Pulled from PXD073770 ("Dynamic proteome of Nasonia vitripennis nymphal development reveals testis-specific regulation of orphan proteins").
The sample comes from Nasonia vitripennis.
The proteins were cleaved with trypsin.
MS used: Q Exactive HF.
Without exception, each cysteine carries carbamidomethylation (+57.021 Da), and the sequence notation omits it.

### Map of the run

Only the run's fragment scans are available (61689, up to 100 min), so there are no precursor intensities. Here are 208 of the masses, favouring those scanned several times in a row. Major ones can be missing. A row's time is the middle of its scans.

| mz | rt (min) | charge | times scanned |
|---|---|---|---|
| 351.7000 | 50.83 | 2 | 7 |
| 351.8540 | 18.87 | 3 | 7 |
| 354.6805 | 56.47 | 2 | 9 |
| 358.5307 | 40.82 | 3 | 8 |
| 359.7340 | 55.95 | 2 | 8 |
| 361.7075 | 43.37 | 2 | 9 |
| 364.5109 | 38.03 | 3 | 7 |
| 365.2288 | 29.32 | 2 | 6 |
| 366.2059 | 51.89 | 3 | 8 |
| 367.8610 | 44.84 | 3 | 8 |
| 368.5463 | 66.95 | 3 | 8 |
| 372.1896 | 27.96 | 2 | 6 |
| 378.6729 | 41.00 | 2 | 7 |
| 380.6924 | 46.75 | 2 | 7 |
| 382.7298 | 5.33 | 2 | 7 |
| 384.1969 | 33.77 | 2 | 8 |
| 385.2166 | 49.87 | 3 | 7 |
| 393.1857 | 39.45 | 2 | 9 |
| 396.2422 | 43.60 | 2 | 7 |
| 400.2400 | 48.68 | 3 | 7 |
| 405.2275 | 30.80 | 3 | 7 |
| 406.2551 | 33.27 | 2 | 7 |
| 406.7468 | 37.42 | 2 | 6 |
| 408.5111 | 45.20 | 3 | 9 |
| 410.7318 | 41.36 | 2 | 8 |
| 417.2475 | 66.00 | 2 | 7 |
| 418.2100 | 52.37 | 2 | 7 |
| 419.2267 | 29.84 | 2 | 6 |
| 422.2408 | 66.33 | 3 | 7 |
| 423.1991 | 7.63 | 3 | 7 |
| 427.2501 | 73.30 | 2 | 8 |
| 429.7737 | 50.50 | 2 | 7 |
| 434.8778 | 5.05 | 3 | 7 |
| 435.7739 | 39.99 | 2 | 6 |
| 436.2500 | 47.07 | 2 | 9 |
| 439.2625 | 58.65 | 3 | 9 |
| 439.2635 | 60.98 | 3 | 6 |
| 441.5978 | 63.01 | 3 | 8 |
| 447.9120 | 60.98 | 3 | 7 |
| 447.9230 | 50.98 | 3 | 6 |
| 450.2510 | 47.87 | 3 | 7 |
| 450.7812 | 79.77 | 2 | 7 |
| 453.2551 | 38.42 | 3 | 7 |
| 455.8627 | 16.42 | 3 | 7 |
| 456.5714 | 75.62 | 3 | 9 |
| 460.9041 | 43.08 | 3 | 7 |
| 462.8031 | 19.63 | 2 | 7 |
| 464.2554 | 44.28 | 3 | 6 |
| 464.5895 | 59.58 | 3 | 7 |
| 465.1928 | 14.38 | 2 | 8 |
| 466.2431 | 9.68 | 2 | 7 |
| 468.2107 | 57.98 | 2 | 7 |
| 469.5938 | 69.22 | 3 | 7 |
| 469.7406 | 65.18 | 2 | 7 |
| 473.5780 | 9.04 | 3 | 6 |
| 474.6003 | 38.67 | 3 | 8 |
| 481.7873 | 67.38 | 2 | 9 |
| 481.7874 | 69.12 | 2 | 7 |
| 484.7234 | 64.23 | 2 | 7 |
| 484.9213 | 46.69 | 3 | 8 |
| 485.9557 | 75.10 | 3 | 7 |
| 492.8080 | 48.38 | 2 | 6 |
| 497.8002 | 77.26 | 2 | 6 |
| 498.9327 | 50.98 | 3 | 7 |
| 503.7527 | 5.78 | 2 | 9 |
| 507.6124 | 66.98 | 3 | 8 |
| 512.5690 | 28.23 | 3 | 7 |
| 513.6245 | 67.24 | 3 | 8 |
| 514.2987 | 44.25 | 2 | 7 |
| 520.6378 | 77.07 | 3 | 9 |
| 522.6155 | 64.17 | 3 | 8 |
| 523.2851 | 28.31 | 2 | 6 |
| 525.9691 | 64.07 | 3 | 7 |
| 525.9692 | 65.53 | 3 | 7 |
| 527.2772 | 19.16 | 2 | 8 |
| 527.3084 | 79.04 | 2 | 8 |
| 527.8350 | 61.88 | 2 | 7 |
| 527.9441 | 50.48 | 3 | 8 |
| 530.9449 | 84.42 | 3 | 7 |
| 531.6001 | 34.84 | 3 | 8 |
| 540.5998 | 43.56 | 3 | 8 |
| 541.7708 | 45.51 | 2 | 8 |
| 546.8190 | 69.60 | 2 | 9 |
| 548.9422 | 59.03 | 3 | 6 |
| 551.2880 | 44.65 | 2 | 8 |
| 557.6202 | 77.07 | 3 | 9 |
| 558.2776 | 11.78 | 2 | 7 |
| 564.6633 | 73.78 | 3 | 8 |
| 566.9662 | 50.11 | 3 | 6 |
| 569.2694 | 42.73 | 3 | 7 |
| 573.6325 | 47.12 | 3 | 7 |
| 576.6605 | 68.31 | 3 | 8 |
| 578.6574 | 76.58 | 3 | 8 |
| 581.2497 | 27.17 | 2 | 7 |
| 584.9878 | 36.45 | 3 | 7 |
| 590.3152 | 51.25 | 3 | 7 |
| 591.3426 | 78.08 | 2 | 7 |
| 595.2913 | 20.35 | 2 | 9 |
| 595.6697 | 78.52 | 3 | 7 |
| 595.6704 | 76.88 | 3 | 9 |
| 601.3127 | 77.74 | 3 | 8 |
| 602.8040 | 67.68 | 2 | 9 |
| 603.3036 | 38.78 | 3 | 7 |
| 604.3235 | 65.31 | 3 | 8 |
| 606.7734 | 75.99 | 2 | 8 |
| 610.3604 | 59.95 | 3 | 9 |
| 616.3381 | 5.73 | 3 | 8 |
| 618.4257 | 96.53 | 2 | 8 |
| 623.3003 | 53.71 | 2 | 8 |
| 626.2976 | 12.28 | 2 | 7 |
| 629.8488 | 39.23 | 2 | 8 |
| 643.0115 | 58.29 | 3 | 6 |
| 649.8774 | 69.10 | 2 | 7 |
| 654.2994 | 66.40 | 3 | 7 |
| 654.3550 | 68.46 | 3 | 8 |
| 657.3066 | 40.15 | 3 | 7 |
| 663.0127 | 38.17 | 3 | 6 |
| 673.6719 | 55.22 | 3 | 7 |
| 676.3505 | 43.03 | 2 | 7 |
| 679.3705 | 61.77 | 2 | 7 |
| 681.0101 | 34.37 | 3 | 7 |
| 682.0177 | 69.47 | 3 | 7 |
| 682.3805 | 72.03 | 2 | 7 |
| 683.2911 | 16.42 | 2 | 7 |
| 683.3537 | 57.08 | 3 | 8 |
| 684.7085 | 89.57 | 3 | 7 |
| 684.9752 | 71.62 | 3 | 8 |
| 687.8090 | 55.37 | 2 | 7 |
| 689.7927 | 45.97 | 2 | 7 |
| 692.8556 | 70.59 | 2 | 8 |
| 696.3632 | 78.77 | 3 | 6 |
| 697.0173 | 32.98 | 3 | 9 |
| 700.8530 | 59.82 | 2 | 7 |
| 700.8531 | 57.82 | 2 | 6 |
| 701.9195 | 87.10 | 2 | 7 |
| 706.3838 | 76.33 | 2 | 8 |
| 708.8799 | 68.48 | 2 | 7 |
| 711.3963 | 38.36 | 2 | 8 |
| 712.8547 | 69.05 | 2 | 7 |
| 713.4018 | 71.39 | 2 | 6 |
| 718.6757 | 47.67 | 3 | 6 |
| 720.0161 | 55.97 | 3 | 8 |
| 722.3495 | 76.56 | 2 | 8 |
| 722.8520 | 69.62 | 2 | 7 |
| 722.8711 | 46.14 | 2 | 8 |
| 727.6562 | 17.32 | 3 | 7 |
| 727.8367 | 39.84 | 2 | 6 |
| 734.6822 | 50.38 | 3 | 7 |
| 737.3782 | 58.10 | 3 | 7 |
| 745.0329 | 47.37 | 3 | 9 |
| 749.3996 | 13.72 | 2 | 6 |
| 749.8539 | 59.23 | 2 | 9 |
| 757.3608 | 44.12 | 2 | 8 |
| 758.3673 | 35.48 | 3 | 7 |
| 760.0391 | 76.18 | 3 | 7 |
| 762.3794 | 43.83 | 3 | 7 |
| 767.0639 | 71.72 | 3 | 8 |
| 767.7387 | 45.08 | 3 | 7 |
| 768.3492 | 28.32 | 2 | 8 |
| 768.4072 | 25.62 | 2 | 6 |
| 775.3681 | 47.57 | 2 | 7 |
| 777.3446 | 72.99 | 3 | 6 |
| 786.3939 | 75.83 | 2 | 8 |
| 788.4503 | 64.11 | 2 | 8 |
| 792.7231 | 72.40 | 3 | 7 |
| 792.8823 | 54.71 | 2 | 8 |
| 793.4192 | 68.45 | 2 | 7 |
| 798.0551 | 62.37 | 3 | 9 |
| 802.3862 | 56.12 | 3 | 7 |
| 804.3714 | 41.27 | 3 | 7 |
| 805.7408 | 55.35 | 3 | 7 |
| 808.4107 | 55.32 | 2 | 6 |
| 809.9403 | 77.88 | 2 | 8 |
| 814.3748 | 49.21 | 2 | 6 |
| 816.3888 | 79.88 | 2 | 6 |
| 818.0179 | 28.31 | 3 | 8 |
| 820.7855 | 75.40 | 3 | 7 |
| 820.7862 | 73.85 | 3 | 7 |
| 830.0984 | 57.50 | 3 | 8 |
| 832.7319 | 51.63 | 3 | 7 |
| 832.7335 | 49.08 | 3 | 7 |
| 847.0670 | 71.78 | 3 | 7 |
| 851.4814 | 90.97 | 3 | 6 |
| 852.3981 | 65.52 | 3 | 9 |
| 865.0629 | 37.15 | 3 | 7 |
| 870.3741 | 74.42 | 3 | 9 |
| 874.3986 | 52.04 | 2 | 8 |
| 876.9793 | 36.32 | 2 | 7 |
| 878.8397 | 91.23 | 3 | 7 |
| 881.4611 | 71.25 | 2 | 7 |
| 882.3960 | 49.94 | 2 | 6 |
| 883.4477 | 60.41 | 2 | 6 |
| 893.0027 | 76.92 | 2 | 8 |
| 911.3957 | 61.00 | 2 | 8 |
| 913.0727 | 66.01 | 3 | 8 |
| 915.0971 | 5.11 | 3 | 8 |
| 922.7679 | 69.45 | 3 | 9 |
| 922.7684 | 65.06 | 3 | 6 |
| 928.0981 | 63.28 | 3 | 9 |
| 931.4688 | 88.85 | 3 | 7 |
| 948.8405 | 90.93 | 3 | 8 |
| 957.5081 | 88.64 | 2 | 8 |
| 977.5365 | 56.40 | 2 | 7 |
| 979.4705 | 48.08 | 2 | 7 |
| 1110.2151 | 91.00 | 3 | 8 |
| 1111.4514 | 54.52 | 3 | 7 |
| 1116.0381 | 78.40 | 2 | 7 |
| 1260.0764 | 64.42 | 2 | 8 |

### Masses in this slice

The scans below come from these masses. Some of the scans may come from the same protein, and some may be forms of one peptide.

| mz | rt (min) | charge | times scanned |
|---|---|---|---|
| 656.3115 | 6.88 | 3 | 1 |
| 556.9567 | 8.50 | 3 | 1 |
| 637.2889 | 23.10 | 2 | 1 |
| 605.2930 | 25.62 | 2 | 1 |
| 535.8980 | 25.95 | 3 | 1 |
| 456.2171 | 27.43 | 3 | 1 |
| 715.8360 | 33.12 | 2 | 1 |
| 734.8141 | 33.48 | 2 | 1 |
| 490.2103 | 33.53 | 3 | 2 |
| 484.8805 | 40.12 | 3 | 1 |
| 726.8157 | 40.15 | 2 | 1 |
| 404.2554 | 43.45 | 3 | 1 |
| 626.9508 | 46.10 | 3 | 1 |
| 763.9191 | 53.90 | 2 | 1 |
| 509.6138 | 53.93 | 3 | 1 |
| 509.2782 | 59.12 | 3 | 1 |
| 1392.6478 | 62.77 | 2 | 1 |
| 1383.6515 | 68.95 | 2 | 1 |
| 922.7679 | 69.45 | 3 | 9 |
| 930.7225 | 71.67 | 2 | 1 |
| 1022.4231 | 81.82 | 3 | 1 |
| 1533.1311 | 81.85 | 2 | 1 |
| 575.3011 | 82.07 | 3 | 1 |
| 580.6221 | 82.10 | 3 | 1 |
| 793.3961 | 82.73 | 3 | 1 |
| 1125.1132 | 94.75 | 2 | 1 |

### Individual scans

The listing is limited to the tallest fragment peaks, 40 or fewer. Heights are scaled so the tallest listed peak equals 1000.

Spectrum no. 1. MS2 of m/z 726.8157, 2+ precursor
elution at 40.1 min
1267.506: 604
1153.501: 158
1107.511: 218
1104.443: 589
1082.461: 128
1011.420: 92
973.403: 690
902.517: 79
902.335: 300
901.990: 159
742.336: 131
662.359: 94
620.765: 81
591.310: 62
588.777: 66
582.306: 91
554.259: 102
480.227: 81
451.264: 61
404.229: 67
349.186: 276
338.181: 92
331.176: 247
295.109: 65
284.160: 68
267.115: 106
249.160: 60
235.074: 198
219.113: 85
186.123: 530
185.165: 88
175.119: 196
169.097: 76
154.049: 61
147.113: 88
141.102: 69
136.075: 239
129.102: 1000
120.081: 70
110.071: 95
Rank 1: GKYMACCMLYR
Reliability: 99%
Other candidates: n/a
From: Tubulin alpha chain (100123147, A0A7M7G8B7)
Explained peaks: 175.12 y1, 338.18 y2, 451.26 y3, 582.31 y4, 742.34 y5, 973.40 y7, 1104.44 y8, 1267.51 y9, 186.12 b2, 349.19 b3, 480.23 b4, 169.10 b2-NH3, 331.18 b3-H2O, 267.12 int(YM-CO), 295.11 int(YM), 136.08 Y immonium

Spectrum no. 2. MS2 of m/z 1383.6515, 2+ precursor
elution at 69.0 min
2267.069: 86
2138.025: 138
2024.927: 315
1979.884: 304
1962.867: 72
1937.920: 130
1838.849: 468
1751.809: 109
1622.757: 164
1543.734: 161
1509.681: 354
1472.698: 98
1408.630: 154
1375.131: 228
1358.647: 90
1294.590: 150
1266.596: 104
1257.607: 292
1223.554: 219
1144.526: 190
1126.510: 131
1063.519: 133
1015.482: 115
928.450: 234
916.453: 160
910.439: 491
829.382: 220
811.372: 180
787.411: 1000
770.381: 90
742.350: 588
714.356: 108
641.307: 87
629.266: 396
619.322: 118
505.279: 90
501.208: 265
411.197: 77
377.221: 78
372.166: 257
Rank 1: AYHEQLSVSEITNACFEPANQMVK
Reliability: 99%
Other candidates: n/a
From: a variant or close relative of Tubulin alpha chain (100123147, A0A7M7G8B7)
Explained peaks: 377.22 y3, 505.28 y4, 619.32 y5, 787.41 y7, 916.45 y8, 1063.52 y9, 1223.55 y10, 1294.59 y11, 1408.63 y12, 1509.68 y13, 1622.76 y14, 1751.81 y15, 1838.85 y16, 1937.92 y17, 2024.93 y18, 2138.03 y19, 1266.60 y22++, 372.17 b3, 501.21 b4, 629.27 b5, 742.35 b6, 829.38 b7, 928.45 b8, 1015.48 b9, 1144.53 b10, 1257.61 b11, 1358.65 b12, 1472.70 b13, 1543.73 b14, 1979.88 b17, 770.38 y7-NH3, 811.37 b7-H2O, 910.44 b8-H2O, 1126.51 b10-H2O, 714.36 a6, 1375.13 parent-NH3++, 411.20 int(PANQ), 641.31 int(PANQMV)

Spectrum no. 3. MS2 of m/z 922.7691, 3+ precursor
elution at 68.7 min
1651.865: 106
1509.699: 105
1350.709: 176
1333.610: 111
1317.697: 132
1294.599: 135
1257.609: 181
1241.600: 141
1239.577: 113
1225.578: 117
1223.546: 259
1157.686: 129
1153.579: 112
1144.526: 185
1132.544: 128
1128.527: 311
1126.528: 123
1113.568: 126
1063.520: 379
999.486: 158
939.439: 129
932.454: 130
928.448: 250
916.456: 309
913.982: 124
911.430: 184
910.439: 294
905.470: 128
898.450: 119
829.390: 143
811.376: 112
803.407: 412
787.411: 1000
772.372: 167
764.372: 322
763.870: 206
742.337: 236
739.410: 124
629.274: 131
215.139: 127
Same neutral mass as scan 2, in a different charge state and at about the same time. The peaks in common include scan 2's b10, b11, y7, y8, y9, y10, y11 and y13.
Rank 1: AYHEQLSVSEITNACFEPANQMVK
Reliability: 90%
Other candidates: n/a
From: a variant or close relative of Tubulin alpha chain (100123147, A0A7M7G8B7)
Explained peaks: 787.41 y7, 916.46 y8, 1063.52 y9, 1223.55 y10, 1294.60 y11, 1509.70 y13, 629.27 b5, 742.34 b6, 829.39 b7, 928.45 b8, 1144.53 b10, 1257.61 b11, 772.37 b14++, 898.45 y8-H2O, 811.38 b7-H2O, 910.44 b8-H2O, 911.43 b8-NH3, 1126.53 b10-H2O, 1239.58 b11-H2O, 763.87 b14-NH3++, 215.14 int(IT), 764.37 b14-NH3++ 13C

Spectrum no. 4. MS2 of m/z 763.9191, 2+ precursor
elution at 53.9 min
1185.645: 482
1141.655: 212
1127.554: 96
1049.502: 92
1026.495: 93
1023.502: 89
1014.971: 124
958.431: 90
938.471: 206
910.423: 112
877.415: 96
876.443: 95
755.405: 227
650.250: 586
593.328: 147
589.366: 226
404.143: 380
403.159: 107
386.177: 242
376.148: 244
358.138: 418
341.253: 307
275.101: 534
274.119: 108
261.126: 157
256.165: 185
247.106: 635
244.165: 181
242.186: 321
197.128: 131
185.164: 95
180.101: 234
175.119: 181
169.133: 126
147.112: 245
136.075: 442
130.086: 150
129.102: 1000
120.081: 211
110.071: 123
Rank 1: NRDPVQLDTLSLR
Reliability: 90%
Other candidates: n/a
From: Small nuclear ribonucleoprotein Sm D1 (100114702, A0A7M7H562)
Explained peaks: 175.12 y1, 589.37 y5, 1141.66 y10, 386.18 b3, 938.47 b8, 755.41 parent-NH3++

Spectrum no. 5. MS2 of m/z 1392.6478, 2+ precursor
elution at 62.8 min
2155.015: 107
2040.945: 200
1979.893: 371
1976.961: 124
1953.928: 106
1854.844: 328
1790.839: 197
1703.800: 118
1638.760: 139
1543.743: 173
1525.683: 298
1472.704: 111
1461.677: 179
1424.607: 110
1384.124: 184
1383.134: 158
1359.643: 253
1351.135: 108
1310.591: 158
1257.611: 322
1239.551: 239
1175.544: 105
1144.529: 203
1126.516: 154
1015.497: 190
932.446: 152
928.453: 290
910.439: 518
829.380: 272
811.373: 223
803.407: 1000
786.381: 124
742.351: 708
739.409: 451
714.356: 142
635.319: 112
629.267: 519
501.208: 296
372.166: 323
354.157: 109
Rank 1: AYHEQLSVSEITNACFEPANQM(ox)VK via the M+2 peak
Reliability: 99%
Other candidates: n/a
From: a variant or close relative of Tubulin alpha chain (100123147, A0A7M7G8B7)
Explained peaks: 635.32 y5, 803.41 y7, 932.45 y8, 1239.55 y10, 1310.59 y11, 1424.61 y12, 1525.68 y13, 1638.76 y14, 1854.84 y16, 1953.93 y17, 2040.95 y18, 372.17 b3, 501.21 b4, 629.27 b5, 742.35 b6, 829.38 b7, 928.45 b8, 1015.50 b9, 1144.53 b10, 1257.61 b11, 1472.70 b13, 1543.74 b14, 1703.80 b15, 1979.89 b17, 739.41 y7-CH4SO, 786.38 y7-NH3, 1461.68 y13-CH4SO, 1790.84 y16-CH4SO, 354.16 b3-H2O, 811.37 b7-H2O, 910.44 b8-H2O, 1126.52 b10-H2O, 714.36 a6, 1359.64 parent-CH4SO++, 1383.13 parent-NH3++

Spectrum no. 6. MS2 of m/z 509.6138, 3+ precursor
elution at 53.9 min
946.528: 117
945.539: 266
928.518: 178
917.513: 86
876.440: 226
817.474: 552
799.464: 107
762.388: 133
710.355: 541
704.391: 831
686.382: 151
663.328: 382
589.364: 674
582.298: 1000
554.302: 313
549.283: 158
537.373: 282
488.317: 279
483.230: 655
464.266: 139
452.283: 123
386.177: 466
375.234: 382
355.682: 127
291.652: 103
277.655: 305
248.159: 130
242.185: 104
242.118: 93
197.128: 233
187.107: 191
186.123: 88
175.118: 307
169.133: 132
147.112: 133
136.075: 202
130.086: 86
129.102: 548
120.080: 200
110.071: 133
The same neutral mass as scan 4, in a different charge state and at about the same time. Shared peaks include scan 4's b3, y1 and y5.
Rank 1: NRDPVQLDTLSLR
Reliability: 99%
Other candidates: n/a
From: Small nuclear ribonucleoprotein Sm D1 (100114702, A0A7M7H562)
Explained peaks: 175.12 y1, 375.23 y3, 488.32 y4, 589.36 y5, 704.39 y6, 817.47 y7, 945.54 y8, 386.18 b3, 483.23 b4, 242.12 b4++, 582.30 b5, 291.65 b5++, 710.36 b6, 355.68 b6++, 686.38 y6-H2O, 799.46 y7-H2O, 464.27 y8-H2O++, 554.30 a5, 169.13 int(PV-CO), 197.13 int(PV)
Likely interfering peptide: LKVPVINVNDSVTK [z=3] - 147.11 y1, 242.19 b2, 248.16 y2, 537.37 b5, 549.28 y5, 663.33 y6, 876.44 y8

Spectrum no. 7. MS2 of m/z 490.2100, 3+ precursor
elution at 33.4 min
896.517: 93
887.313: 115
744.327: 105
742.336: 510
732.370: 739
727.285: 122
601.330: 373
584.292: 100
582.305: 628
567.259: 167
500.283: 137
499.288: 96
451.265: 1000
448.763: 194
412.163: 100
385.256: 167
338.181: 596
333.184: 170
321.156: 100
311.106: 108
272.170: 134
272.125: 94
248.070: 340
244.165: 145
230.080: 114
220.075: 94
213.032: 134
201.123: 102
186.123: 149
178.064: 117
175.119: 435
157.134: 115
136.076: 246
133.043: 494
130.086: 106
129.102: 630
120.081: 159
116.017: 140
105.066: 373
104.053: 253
Relative to scan 1, the neutral mass is about 15.99 Da heavier. Recurring here: that scan's b2, y1, y2, y3, y4 and y5.
Rank 1: GKYM(ox)ACCMLYR
Reliability: 99%
Other candidates: n/a
From: Tubulin alpha chain (100123147, A0A7M7G8B7)
Explained peaks: 175.12 y1, 338.18 y2, 451.27 y3, 582.31 y4, 742.34 y5, 186.12 b2, 567.26 b5, 727.29 b6, 887.31 b7, 321.16 y2-NH3, 311.11 int(YM(ox)), 104.05 M immonium, 133.04 C(cam) immonium, 136.08 Y immonium

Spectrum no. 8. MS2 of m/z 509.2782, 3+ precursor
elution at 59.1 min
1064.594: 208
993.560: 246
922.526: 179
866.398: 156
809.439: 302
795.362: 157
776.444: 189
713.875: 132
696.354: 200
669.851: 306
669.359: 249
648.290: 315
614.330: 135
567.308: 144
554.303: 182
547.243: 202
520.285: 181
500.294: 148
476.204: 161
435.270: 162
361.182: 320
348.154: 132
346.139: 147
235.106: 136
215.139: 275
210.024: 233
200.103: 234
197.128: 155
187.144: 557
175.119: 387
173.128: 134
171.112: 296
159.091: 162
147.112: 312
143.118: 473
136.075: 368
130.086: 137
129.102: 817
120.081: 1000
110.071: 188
Rank 1: VAQYAALLEKYEK
Reliability: 99%
Other candidates: n/a
From: Soluble NSF attachment protein (A0A7M7QDW3)
Explained peaks: 147.11 y1, 567.31 y4, 696.35 y5, 809.44 y6, 922.53 y7, 993.56 y8, 1064.59 y9, 614.33 y10++, 713.88 y12++, 171.11 b2, 129.10 y1-H2O, 130.09 y1-NH3, 669.36 y11-H2O++, 669.85 y11-NH3++, 143.12 a2, 136.08 Y immonium
Likely interfering peptide: ITPSYVAFTADGER [z=3] - 175.12 y1, 215.14 b2, 361.18 y3, 547.24 y5, 648.29 y6, 795.36 y7, 866.40 y8

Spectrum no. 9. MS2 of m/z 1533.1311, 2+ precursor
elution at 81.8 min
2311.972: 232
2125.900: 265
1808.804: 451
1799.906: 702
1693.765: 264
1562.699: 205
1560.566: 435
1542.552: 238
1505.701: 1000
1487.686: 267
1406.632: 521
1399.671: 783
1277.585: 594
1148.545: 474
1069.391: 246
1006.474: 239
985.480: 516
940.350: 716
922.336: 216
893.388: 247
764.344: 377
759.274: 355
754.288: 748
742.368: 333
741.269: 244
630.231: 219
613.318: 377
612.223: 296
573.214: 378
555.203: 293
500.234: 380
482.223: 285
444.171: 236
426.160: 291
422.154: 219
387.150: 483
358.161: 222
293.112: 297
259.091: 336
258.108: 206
Rank 1: EDLAALEKDYEEVGMDSTEGEGEGAEEY
Reliability: 98%
Other candidates: n/a
From: Tubulin alpha chain (100123147, A0A7M7G8B7)
Explained peaks: 754.29 y7, 940.35 y9, 1069.39 y10, 1560.57 y15, 358.16 b3, 500.23 b5, 613.32 b6, 742.37 b7, 985.48 b9, 1148.55 b10, 1277.59 b11, 1406.63 b12, 1505.70 b13, 1693.77 b15, 1808.80 b16, 2125.90 b19, 2311.97 b21, 293.11 y2-H2O, 422.15 y3-H2O, 922.34 y9-H2O, 1542.55 y15-H2O, 482.22 b5-H2O, 1487.69 b13-H2O, 258.11 int(EGA), 259.09 int(EE), 387.15 int(EGAE)

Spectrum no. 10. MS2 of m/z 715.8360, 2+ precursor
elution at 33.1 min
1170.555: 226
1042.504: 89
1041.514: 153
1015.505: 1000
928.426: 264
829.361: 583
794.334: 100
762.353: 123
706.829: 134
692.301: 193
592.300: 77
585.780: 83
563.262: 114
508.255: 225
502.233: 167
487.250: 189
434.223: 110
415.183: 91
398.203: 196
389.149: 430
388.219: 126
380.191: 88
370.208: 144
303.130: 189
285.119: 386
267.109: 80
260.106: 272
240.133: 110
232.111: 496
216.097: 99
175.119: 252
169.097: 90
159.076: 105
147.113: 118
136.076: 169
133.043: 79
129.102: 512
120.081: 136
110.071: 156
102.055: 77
Rank 1: unidentified

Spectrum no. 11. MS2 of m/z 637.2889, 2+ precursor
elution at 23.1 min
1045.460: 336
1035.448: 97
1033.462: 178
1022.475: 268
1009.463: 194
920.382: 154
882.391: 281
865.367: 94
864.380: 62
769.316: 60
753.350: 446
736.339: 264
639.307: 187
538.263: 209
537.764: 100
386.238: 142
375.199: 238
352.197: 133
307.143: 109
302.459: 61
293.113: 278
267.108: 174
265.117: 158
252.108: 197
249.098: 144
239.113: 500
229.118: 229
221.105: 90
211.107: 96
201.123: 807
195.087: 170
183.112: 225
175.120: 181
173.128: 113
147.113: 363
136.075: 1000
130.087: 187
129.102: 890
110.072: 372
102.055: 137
Rank 1: EVYENTYGGNK
Reliability: 99%
Other candidates: n/a
From: non-specific serine/threonine protein kinase (A0A7M7QSN4)
Explained peaks: 147.11 y1, 375.20 y4, 538.26 y5, 639.31 y6, 753.35 y7, 882.39 y8, 1045.46 y9, 229.12 b2, 129.10 y1-H2O, 130.09 y1-NH3, 864.38 y8-H2O, 865.37 y8-NH3, 211.11 b2-H2O, 102.06 a1, 201.12 a2, 265.12 int(TY), 293.11 int(YE), 136.08 Y immonium

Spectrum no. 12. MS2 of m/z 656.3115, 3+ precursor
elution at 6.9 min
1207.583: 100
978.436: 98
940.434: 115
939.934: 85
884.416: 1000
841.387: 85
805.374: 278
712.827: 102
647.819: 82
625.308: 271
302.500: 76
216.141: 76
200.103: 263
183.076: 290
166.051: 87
Rank 1: AQSASVSETKSEKEDNEK
Reliability: 60%
Other candidates: n/a
From: PHD-type domain-containing protein (A0A7M7QBP3), if the peptide is right
Explained peaks: 978.44 y8, 1207.58 y10, 805.37 y14++, 884.42 y16++, 200.10 b2, 939.93 y17-NH3++, 183.08 b2-NH3, 940.43 y17-NH3++ 13C

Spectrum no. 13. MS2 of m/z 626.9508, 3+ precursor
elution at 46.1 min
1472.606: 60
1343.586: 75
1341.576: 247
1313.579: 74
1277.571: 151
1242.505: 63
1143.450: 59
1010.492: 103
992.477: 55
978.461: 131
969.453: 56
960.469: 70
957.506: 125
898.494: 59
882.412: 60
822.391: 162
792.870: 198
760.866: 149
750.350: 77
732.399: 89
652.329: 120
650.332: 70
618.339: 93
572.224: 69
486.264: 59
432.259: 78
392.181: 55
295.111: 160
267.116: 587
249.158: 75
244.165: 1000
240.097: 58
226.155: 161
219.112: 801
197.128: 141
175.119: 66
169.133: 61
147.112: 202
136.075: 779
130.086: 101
Rank 1: YMACCM(ox)LYRGDVVPK
Reliability: 60%
Other candidates: n/a
From: Tubulin alpha chain (100123147, A0A7M7G8B7), if the peptide is right
Explained peaks: 147.11 y1, 244.17 y2, 792.87 y13++, 295.11 b2, 130.09 y1-NH3, 226.16 y2-H2O, 760.87 y13-CH4SO++, 1472.61 b12-CH4SO, 267.12 a2, 169.13 int(VP-CO), 197.13 int(VP), 136.08 Y immonium

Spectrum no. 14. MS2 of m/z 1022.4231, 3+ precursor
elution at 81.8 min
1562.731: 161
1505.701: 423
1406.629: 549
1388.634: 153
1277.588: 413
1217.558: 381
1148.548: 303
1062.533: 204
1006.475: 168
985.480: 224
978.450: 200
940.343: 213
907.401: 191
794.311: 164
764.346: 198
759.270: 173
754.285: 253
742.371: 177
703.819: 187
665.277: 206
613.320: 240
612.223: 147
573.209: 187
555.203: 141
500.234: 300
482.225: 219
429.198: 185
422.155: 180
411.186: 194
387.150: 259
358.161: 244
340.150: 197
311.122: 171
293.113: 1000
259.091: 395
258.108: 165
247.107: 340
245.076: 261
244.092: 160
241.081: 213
Same neutral mass as scan 9, in a different charge state and at about the same time. The peaks in common include scan 9's b7, b9, b10, b11, b12, b13, y7 and y9.
Rank 1: EDLAALEKDYEEVGMDSTEGEGEGAEEY
Reliability: 99%
Other candidates: n/a
From: Tubulin alpha chain (100123147, A0A7M7G8B7)
Explained peaks: 311.12 y2, 754.29 y7, 940.34 y9, 245.08 b2, 358.16 b3, 429.20 b4, 500.23 b5, 613.32 b6, 742.37 b7, 985.48 b9, 1148.55 b10, 1277.59 b11, 1406.63 b12, 703.82 b12++, 1505.70 b13, 1562.73 b14, 293.11 y2-H2O, 422.16 y3-H2O, 340.15 b3-H2O, 411.19 b4-H2O, 482.23 b5-H2O, 1388.63 b12-H2O, 241.08 int(EE-H2O), 244.09 int(GEG), 258.11 int(EGA), 259.09 int(EE), 387.15 int(EGAE)

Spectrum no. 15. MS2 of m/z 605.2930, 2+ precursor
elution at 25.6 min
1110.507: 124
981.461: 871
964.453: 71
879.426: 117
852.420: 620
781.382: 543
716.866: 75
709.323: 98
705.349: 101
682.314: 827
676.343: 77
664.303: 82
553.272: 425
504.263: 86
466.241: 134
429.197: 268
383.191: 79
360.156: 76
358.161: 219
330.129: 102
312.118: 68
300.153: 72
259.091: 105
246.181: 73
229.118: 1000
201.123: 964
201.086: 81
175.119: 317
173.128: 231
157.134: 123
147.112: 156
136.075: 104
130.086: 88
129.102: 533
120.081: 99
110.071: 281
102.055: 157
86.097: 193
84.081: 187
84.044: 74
Rank 1: VEEAVESYQR
Reliability: 99%
Other candidates: n/a
From: Soluble NSF attachment protein (A0A7M7QDW3)
Explained peaks: 175.12 y1, 466.24 y3, 553.27 y4, 682.31 y5, 781.38 y6, 852.42 y7, 981.46 y8, 1110.51 y9, 229.12 b2, 358.16 b3, 429.20 b4, 664.30 y5-H2O, 201.12 a2, 201.09 int(EA), 259.09 int(EE), 300.15 int(EAV), 312.12 int(EEA-H2O), 330.13 int(EEA), 84.04 E-H2O immonium, 102.06 E immonium, 136.08 Y immonium

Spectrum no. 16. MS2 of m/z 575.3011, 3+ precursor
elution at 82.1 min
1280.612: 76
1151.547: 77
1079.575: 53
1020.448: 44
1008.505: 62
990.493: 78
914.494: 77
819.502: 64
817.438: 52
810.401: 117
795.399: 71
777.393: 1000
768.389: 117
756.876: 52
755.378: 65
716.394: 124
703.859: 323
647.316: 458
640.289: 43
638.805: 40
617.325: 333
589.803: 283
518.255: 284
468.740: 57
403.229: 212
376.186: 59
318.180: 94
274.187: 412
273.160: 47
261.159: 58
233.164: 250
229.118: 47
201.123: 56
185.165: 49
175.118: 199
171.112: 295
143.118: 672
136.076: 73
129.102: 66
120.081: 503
Rank 1: AVFIDLEPTVVDEVR and a sodium ion in place of a proton (+21.982 Da), position not fixed by the fragments
Reliability: 90%
Other candidates: n/a
From: Tubulin alpha chain (100123147, A0A7M7G8B7)
Explained peaks: 175.12 y1, 274.19 y2, 403.23 y3, 518.26 y4, 617.33 y5, 716.39 y6, 817.44 y7, 914.49 y8, 647.32 y11++, 703.86 y12++, 777.39 y13++, 171.11 b2, 318.18 b3, 810.40 b7, 1008.51 b9, 638.81 y11-NH3++, 768.39 y13-H2O++, 990.49 b9-H2O, 143.12 a2, 201.12 int(TV), 229.12 int(EV), 233.16 int(FI-CO), 261.16 int(FI), 120.08 F immonium

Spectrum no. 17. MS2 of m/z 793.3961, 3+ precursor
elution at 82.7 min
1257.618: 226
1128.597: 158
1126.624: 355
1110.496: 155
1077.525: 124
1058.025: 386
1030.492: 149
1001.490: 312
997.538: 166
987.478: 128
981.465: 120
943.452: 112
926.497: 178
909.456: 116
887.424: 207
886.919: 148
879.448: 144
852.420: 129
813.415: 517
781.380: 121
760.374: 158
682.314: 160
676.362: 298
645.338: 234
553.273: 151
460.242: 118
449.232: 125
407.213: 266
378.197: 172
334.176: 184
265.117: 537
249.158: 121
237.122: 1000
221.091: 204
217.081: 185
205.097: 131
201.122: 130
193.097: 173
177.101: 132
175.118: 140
Rank 1: GFLSSLFGGSSKVEEAVESYQR via the M+1 peak
Reliability: 99%
Other candidates: n/a
From: Soluble NSF attachment protein (A0A7M7QDW3)
Explained peaks: 175.12 y1, 553.27 y4, 682.31 y5, 781.38 y6, 852.42 y7, 981.47 y8, 1110.50 y9, 886.92 y16++, 943.45 y17++, 1030.49 y19++, 205.10 b2, 177.10 a2, 887.42 y16++ 13C

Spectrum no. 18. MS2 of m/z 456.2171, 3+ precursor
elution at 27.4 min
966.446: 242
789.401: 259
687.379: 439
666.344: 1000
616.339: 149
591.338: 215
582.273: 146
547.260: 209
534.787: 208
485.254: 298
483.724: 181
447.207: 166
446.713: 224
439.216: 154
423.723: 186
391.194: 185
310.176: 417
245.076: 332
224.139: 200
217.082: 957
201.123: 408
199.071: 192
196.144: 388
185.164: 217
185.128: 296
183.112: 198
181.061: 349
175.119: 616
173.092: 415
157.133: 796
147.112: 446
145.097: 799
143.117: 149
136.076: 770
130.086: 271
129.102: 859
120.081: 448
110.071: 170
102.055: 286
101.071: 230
Rank 1: not identified

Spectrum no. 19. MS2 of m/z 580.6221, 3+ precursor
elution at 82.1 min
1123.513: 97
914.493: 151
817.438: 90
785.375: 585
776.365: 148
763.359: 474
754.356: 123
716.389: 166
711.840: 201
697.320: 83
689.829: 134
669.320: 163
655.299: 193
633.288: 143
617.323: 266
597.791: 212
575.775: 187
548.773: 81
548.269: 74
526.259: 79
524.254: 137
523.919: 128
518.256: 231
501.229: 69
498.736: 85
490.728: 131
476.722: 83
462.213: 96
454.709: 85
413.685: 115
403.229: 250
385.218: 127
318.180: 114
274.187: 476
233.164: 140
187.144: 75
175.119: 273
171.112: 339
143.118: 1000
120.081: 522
Compared with scan 16, the neutral mass is about 15.96 Da heavier. The peaks in common include scan 16's y1, y2, y3, y4, y5, y6, y7 and y8. Shifted by that mass, divided by the ion's charge: that scan's y11++ to 655.30, y12++ to 711.84, y13++ to 785.38.
Rank 1: AVFIDLEPTVVDEVR plus a calcium ion in place of two protons (+37.947 Da), site not determined
Reliability: 90%
Other candidates: n/a
From: Tubulin alpha chain (100123147, A0A7M7G8B7)
Explained peaks: 175.12 y1, 274.19 y2, 403.23 y3, 518.26 y4, 617.32 y5, 716.39 y6, 817.44 y7, 914.49 y8, 655.30 y11++, 711.84 y12++, 785.38 y13++, 523.92 y13+++, 171.11 b2, 318.18 b3, 697.32 b6, 385.22 y3-H2O, 501.23 y4-NH3, 776.37 y13-H2O++, 143.12 a2, 120.08 F immonium, 524.25 y13+++ 13C

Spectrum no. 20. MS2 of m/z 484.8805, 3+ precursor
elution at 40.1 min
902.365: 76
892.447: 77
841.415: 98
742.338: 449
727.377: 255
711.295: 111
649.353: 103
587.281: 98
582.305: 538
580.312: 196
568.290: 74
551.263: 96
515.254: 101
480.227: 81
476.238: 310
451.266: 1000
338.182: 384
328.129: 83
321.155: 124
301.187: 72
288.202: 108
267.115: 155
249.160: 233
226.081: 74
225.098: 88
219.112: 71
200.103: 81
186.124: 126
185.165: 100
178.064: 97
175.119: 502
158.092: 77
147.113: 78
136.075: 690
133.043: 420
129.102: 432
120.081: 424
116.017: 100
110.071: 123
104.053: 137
The same neutral mass as scan 1, in a different charge state and at about the same time. Recurring here: that scan's b2, b4, y1, y2, y3, y4 and y5.
Rank 1: GKYMACCMLYR
Reliability: 99%
Other candidates: n/a
From: Tubulin alpha chain (100123147, A0A7M7G8B7)
Explained peaks: 175.12 y1, 338.18 y2, 451.27 y3, 582.31 y4, 742.34 y5, 902.37 y6, 186.12 b2, 480.23 b4, 551.26 b5, 711.30 b6, 158.09 y1-NH3, 321.16 y2-NH3, 104.05 M immonium, 133.04 C(cam) immonium, 136.08 Y immonium

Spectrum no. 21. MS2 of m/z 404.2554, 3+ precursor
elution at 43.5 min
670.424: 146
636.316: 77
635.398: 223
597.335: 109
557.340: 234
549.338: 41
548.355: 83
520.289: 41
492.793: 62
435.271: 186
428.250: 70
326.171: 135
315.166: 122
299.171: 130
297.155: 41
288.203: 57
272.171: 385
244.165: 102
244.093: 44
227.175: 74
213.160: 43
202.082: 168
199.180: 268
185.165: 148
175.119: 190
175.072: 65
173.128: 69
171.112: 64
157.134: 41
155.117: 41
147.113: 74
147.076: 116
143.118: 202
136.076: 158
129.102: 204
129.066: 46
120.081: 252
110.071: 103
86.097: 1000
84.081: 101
Rank 1: LLSNLLANKPK
Reliability: 99%
Other candidates: n/a
From: General vesicular transport factor p115 (A0A7M7T6D7)
Explained peaks: 147.11 y1, 244.17 y2, 557.34 y5, 670.42 y6, 492.79 y9++, 549.34 y10++, 227.18 b2, 428.25 b4, 129.10 y1-H2O, 199.18 a2, 297.16 int(LSN-H2O), 299.17 int(LAN), 315.17 int(LSN), 84.08 K-NH3 immonium, 86.10 L/I immonium

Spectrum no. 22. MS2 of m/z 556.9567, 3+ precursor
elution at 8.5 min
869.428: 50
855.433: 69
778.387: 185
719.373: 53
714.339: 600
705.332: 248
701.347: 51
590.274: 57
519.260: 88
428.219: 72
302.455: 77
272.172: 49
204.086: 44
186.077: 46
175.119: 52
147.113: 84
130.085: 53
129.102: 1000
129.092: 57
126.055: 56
Rank 1: LKESNEIHKDEQAK
Reliability: 90%
Other candidates: n/a
From: PHD-type domain-containing protein (A0A7M7QBP3)
Explained peaks: 147.11 y1, 590.27 y5, 855.43 y7, 428.22 y7++, 714.34 y12++, 778.39 y13++, 519.26 y13+++, 701.35 b6, 129.10 y1-H2O, 130.09 y1-NH3, 705.33 y12-H2O++

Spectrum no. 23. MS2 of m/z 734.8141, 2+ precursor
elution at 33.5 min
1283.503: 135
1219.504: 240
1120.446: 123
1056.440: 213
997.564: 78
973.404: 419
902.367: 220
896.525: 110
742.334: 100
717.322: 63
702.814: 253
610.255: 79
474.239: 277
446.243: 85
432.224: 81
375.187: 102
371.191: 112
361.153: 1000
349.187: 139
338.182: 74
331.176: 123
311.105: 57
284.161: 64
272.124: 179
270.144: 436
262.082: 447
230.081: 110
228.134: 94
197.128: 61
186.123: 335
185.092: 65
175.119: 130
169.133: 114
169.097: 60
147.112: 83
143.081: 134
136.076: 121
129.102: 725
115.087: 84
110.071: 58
Same neutral mass as scan 7, in a different charge state and at about the same time. The peaks in common include scan 7's b2, y1, y2 and y5.
Rank 1: GKYM(ox)ACCMLYR
Reliability: 99%
Other candidates: n/a
From: Tubulin alpha chain (100123147, A0A7M7G8B7)
Explained peaks: 175.12 y1, 338.18 y2, 742.33 y5, 902.37 y6, 973.40 y7, 1120.45 y8, 1283.50 y9, 186.12 b2, 349.19 b3, 1056.44 y8-CH4SO, 1219.50 y9-CH4SO, 169.10 b2-NH3, 331.18 b3-H2O, 432.22 b4-CH4SO, 702.81 parent-CH4SO++, 136.08 Y immonium

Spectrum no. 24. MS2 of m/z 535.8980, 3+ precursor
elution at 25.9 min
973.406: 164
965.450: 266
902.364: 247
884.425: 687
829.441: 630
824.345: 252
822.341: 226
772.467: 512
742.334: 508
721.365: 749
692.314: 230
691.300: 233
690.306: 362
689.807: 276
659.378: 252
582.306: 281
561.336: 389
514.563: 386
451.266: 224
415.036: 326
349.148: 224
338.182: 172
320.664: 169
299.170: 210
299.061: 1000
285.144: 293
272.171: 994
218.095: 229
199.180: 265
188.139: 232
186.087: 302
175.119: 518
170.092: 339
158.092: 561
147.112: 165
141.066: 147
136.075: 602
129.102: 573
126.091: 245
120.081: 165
Compared with scan 23, this peptide measures about 137.06 Da heavier. Shared peaks include that scan's y1, y2, y5, y6 and y7.
Rank 1: HGKYM(ox)ACCMLYR
Reliability: 99%
Other candidates: n/a
From: Tubulin alpha chain (100123147, A0A7M7G8B7)
Explained peaks: 175.12 y1, 338.18 y2, 451.27 y3, 582.31 y4, 742.33 y5, 902.36 y6, 973.41 y7, 158.09 y1-NH3, 514.56 parent-CH4SO+++, 136.08 Y immonium

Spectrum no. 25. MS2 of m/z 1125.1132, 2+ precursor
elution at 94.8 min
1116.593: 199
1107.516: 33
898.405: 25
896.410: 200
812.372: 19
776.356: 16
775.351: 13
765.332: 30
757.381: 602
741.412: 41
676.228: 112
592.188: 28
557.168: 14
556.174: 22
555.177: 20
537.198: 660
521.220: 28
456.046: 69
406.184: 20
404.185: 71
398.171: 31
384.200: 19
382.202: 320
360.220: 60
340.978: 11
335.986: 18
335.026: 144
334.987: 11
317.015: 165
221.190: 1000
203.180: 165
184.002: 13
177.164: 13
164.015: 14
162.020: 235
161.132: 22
Rank 1: none found

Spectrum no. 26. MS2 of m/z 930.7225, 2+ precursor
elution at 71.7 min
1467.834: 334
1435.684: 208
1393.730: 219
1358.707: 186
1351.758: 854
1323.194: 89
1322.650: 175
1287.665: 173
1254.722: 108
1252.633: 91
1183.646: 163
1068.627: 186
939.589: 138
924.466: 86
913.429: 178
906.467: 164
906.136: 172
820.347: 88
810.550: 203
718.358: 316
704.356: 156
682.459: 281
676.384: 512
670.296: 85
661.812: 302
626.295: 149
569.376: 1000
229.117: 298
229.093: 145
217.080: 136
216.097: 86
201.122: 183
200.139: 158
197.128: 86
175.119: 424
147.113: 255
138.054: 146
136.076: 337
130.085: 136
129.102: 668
Rank 1: no reliable match

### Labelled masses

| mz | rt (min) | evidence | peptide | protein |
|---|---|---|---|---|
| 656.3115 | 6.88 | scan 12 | AQSASVSETKSEKEDNEK (uncertain) | PHD-type domain-containing protein (A0A7M7QBP3), if the peptide is right |
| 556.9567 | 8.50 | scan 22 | LKESNEIHKDEQAK | PHD-type domain-containing protein (A0A7M7QBP3) |
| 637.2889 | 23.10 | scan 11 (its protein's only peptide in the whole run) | EVYENTYGGNK | non-specific serine/threonine protein kinase (A0A7M7QSN4) (rests on one peptide) |
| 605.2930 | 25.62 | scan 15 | VEEAVESYQR | Soluble NSF attachment protein (A0A7M7QDW3) |
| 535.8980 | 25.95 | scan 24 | HGKYM(ox)ACCMLYR | Tubulin alpha chain (A0A7M7G8B7) |
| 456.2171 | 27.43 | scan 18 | unknown | - |
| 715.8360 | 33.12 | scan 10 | unknown | - |
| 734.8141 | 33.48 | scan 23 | GKYM(ox)ACCMLYR | Tubulin alpha chain (A0A7M7G8B7) |
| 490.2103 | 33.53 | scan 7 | GKYM(ox)ACCMLYR | Tubulin alpha chain (A0A7M7G8B7) |
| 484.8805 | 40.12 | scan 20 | GKYMACCMLYR | Tubulin alpha chain (A0A7M7G8B7) |
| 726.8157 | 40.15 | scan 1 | GKYMACCMLYR | Tubulin alpha chain (A0A7M7G8B7) |
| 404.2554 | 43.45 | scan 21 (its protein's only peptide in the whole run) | LLSNLLANKPK | General vesicular transport factor p115 (A0A7M7T6D7) (rests on one peptide) |
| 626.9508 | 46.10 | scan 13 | YMACCM(ox)LYRGDVVPK (uncertain) | Tubulin alpha chain (A0A7M7G8B7), if the peptide is right |
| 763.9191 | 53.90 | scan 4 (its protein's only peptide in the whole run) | NRDPVQLDTLSLR | Small nuclear ribonucleoprotein Sm D1 (A0A7M7H562) (rests on one peptide) |
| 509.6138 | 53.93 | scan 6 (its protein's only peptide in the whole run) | NRDPVQLDTLSLR | Small nuclear ribonucleoprotein Sm D1 (A0A7M7H562) (rests on one peptide) |
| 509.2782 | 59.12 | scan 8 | VAQYAALLEKYEK | Soluble NSF attachment protein (A0A7M7QDW3) |
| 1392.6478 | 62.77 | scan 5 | AYHEQLSVSEITNACFEPANQM(ox)VK via the M+2 peak | a variant or close relative of Tubulin alpha chain (A0A7M7G8B7) |
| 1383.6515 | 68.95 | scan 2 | AYHEQLSVSEITNACFEPANQMVK | a variant or close relative of Tubulin alpha chain (A0A7M7G8B7) |
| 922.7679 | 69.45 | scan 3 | AYHEQLSVSEITNACFEPANQMVK | a variant or close relative of Tubulin alpha chain (A0A7M7G8B7) |
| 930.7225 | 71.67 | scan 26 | unknown | - |
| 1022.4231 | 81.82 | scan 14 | EDLAALEKDYEEVGMDSTEGEGEGAEEY | Tubulin alpha chain (A0A7M7G8B7) |
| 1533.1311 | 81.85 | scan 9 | EDLAALEKDYEEVGMDSTEGEGEGAEEY | Tubulin alpha chain (A0A7M7G8B7) |
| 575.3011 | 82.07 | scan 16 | AVFIDLEPTVVDEVR and a sodium ion in place of a proton (+21.982 Da), position not fixed by the fragments | Tubulin alpha chain (A0A7M7G8B7) |
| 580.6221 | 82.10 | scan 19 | AVFIDLEPTVVDEVR + a calcium ion in place of two protons (+37.947 Da) (site open) | Tubulin alpha chain (A0A7M7G8B7) |
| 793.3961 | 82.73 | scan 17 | GFLSSLFGGSSKVEEAVESYQR via the M+1 peak | Soluble NSF attachment protein (A0A7M7QDW3) |
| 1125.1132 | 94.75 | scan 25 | unknown | - |

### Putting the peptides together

- Scans 1, 2, 3, 5, 7, 9, 14, 16, 19, 20, 23 and 24: 5 peptides of Tubulin alpha chain (100123147, A0A7M7G8B7) or of its close relatives. Scan 13 may belong here too.
- Scans 8, 15 and 17: 3 peptides of Soluble NSF attachment protein (A0A7M7QDW3). These scans cover residues 23-44 and 165-177 of its 291 residues.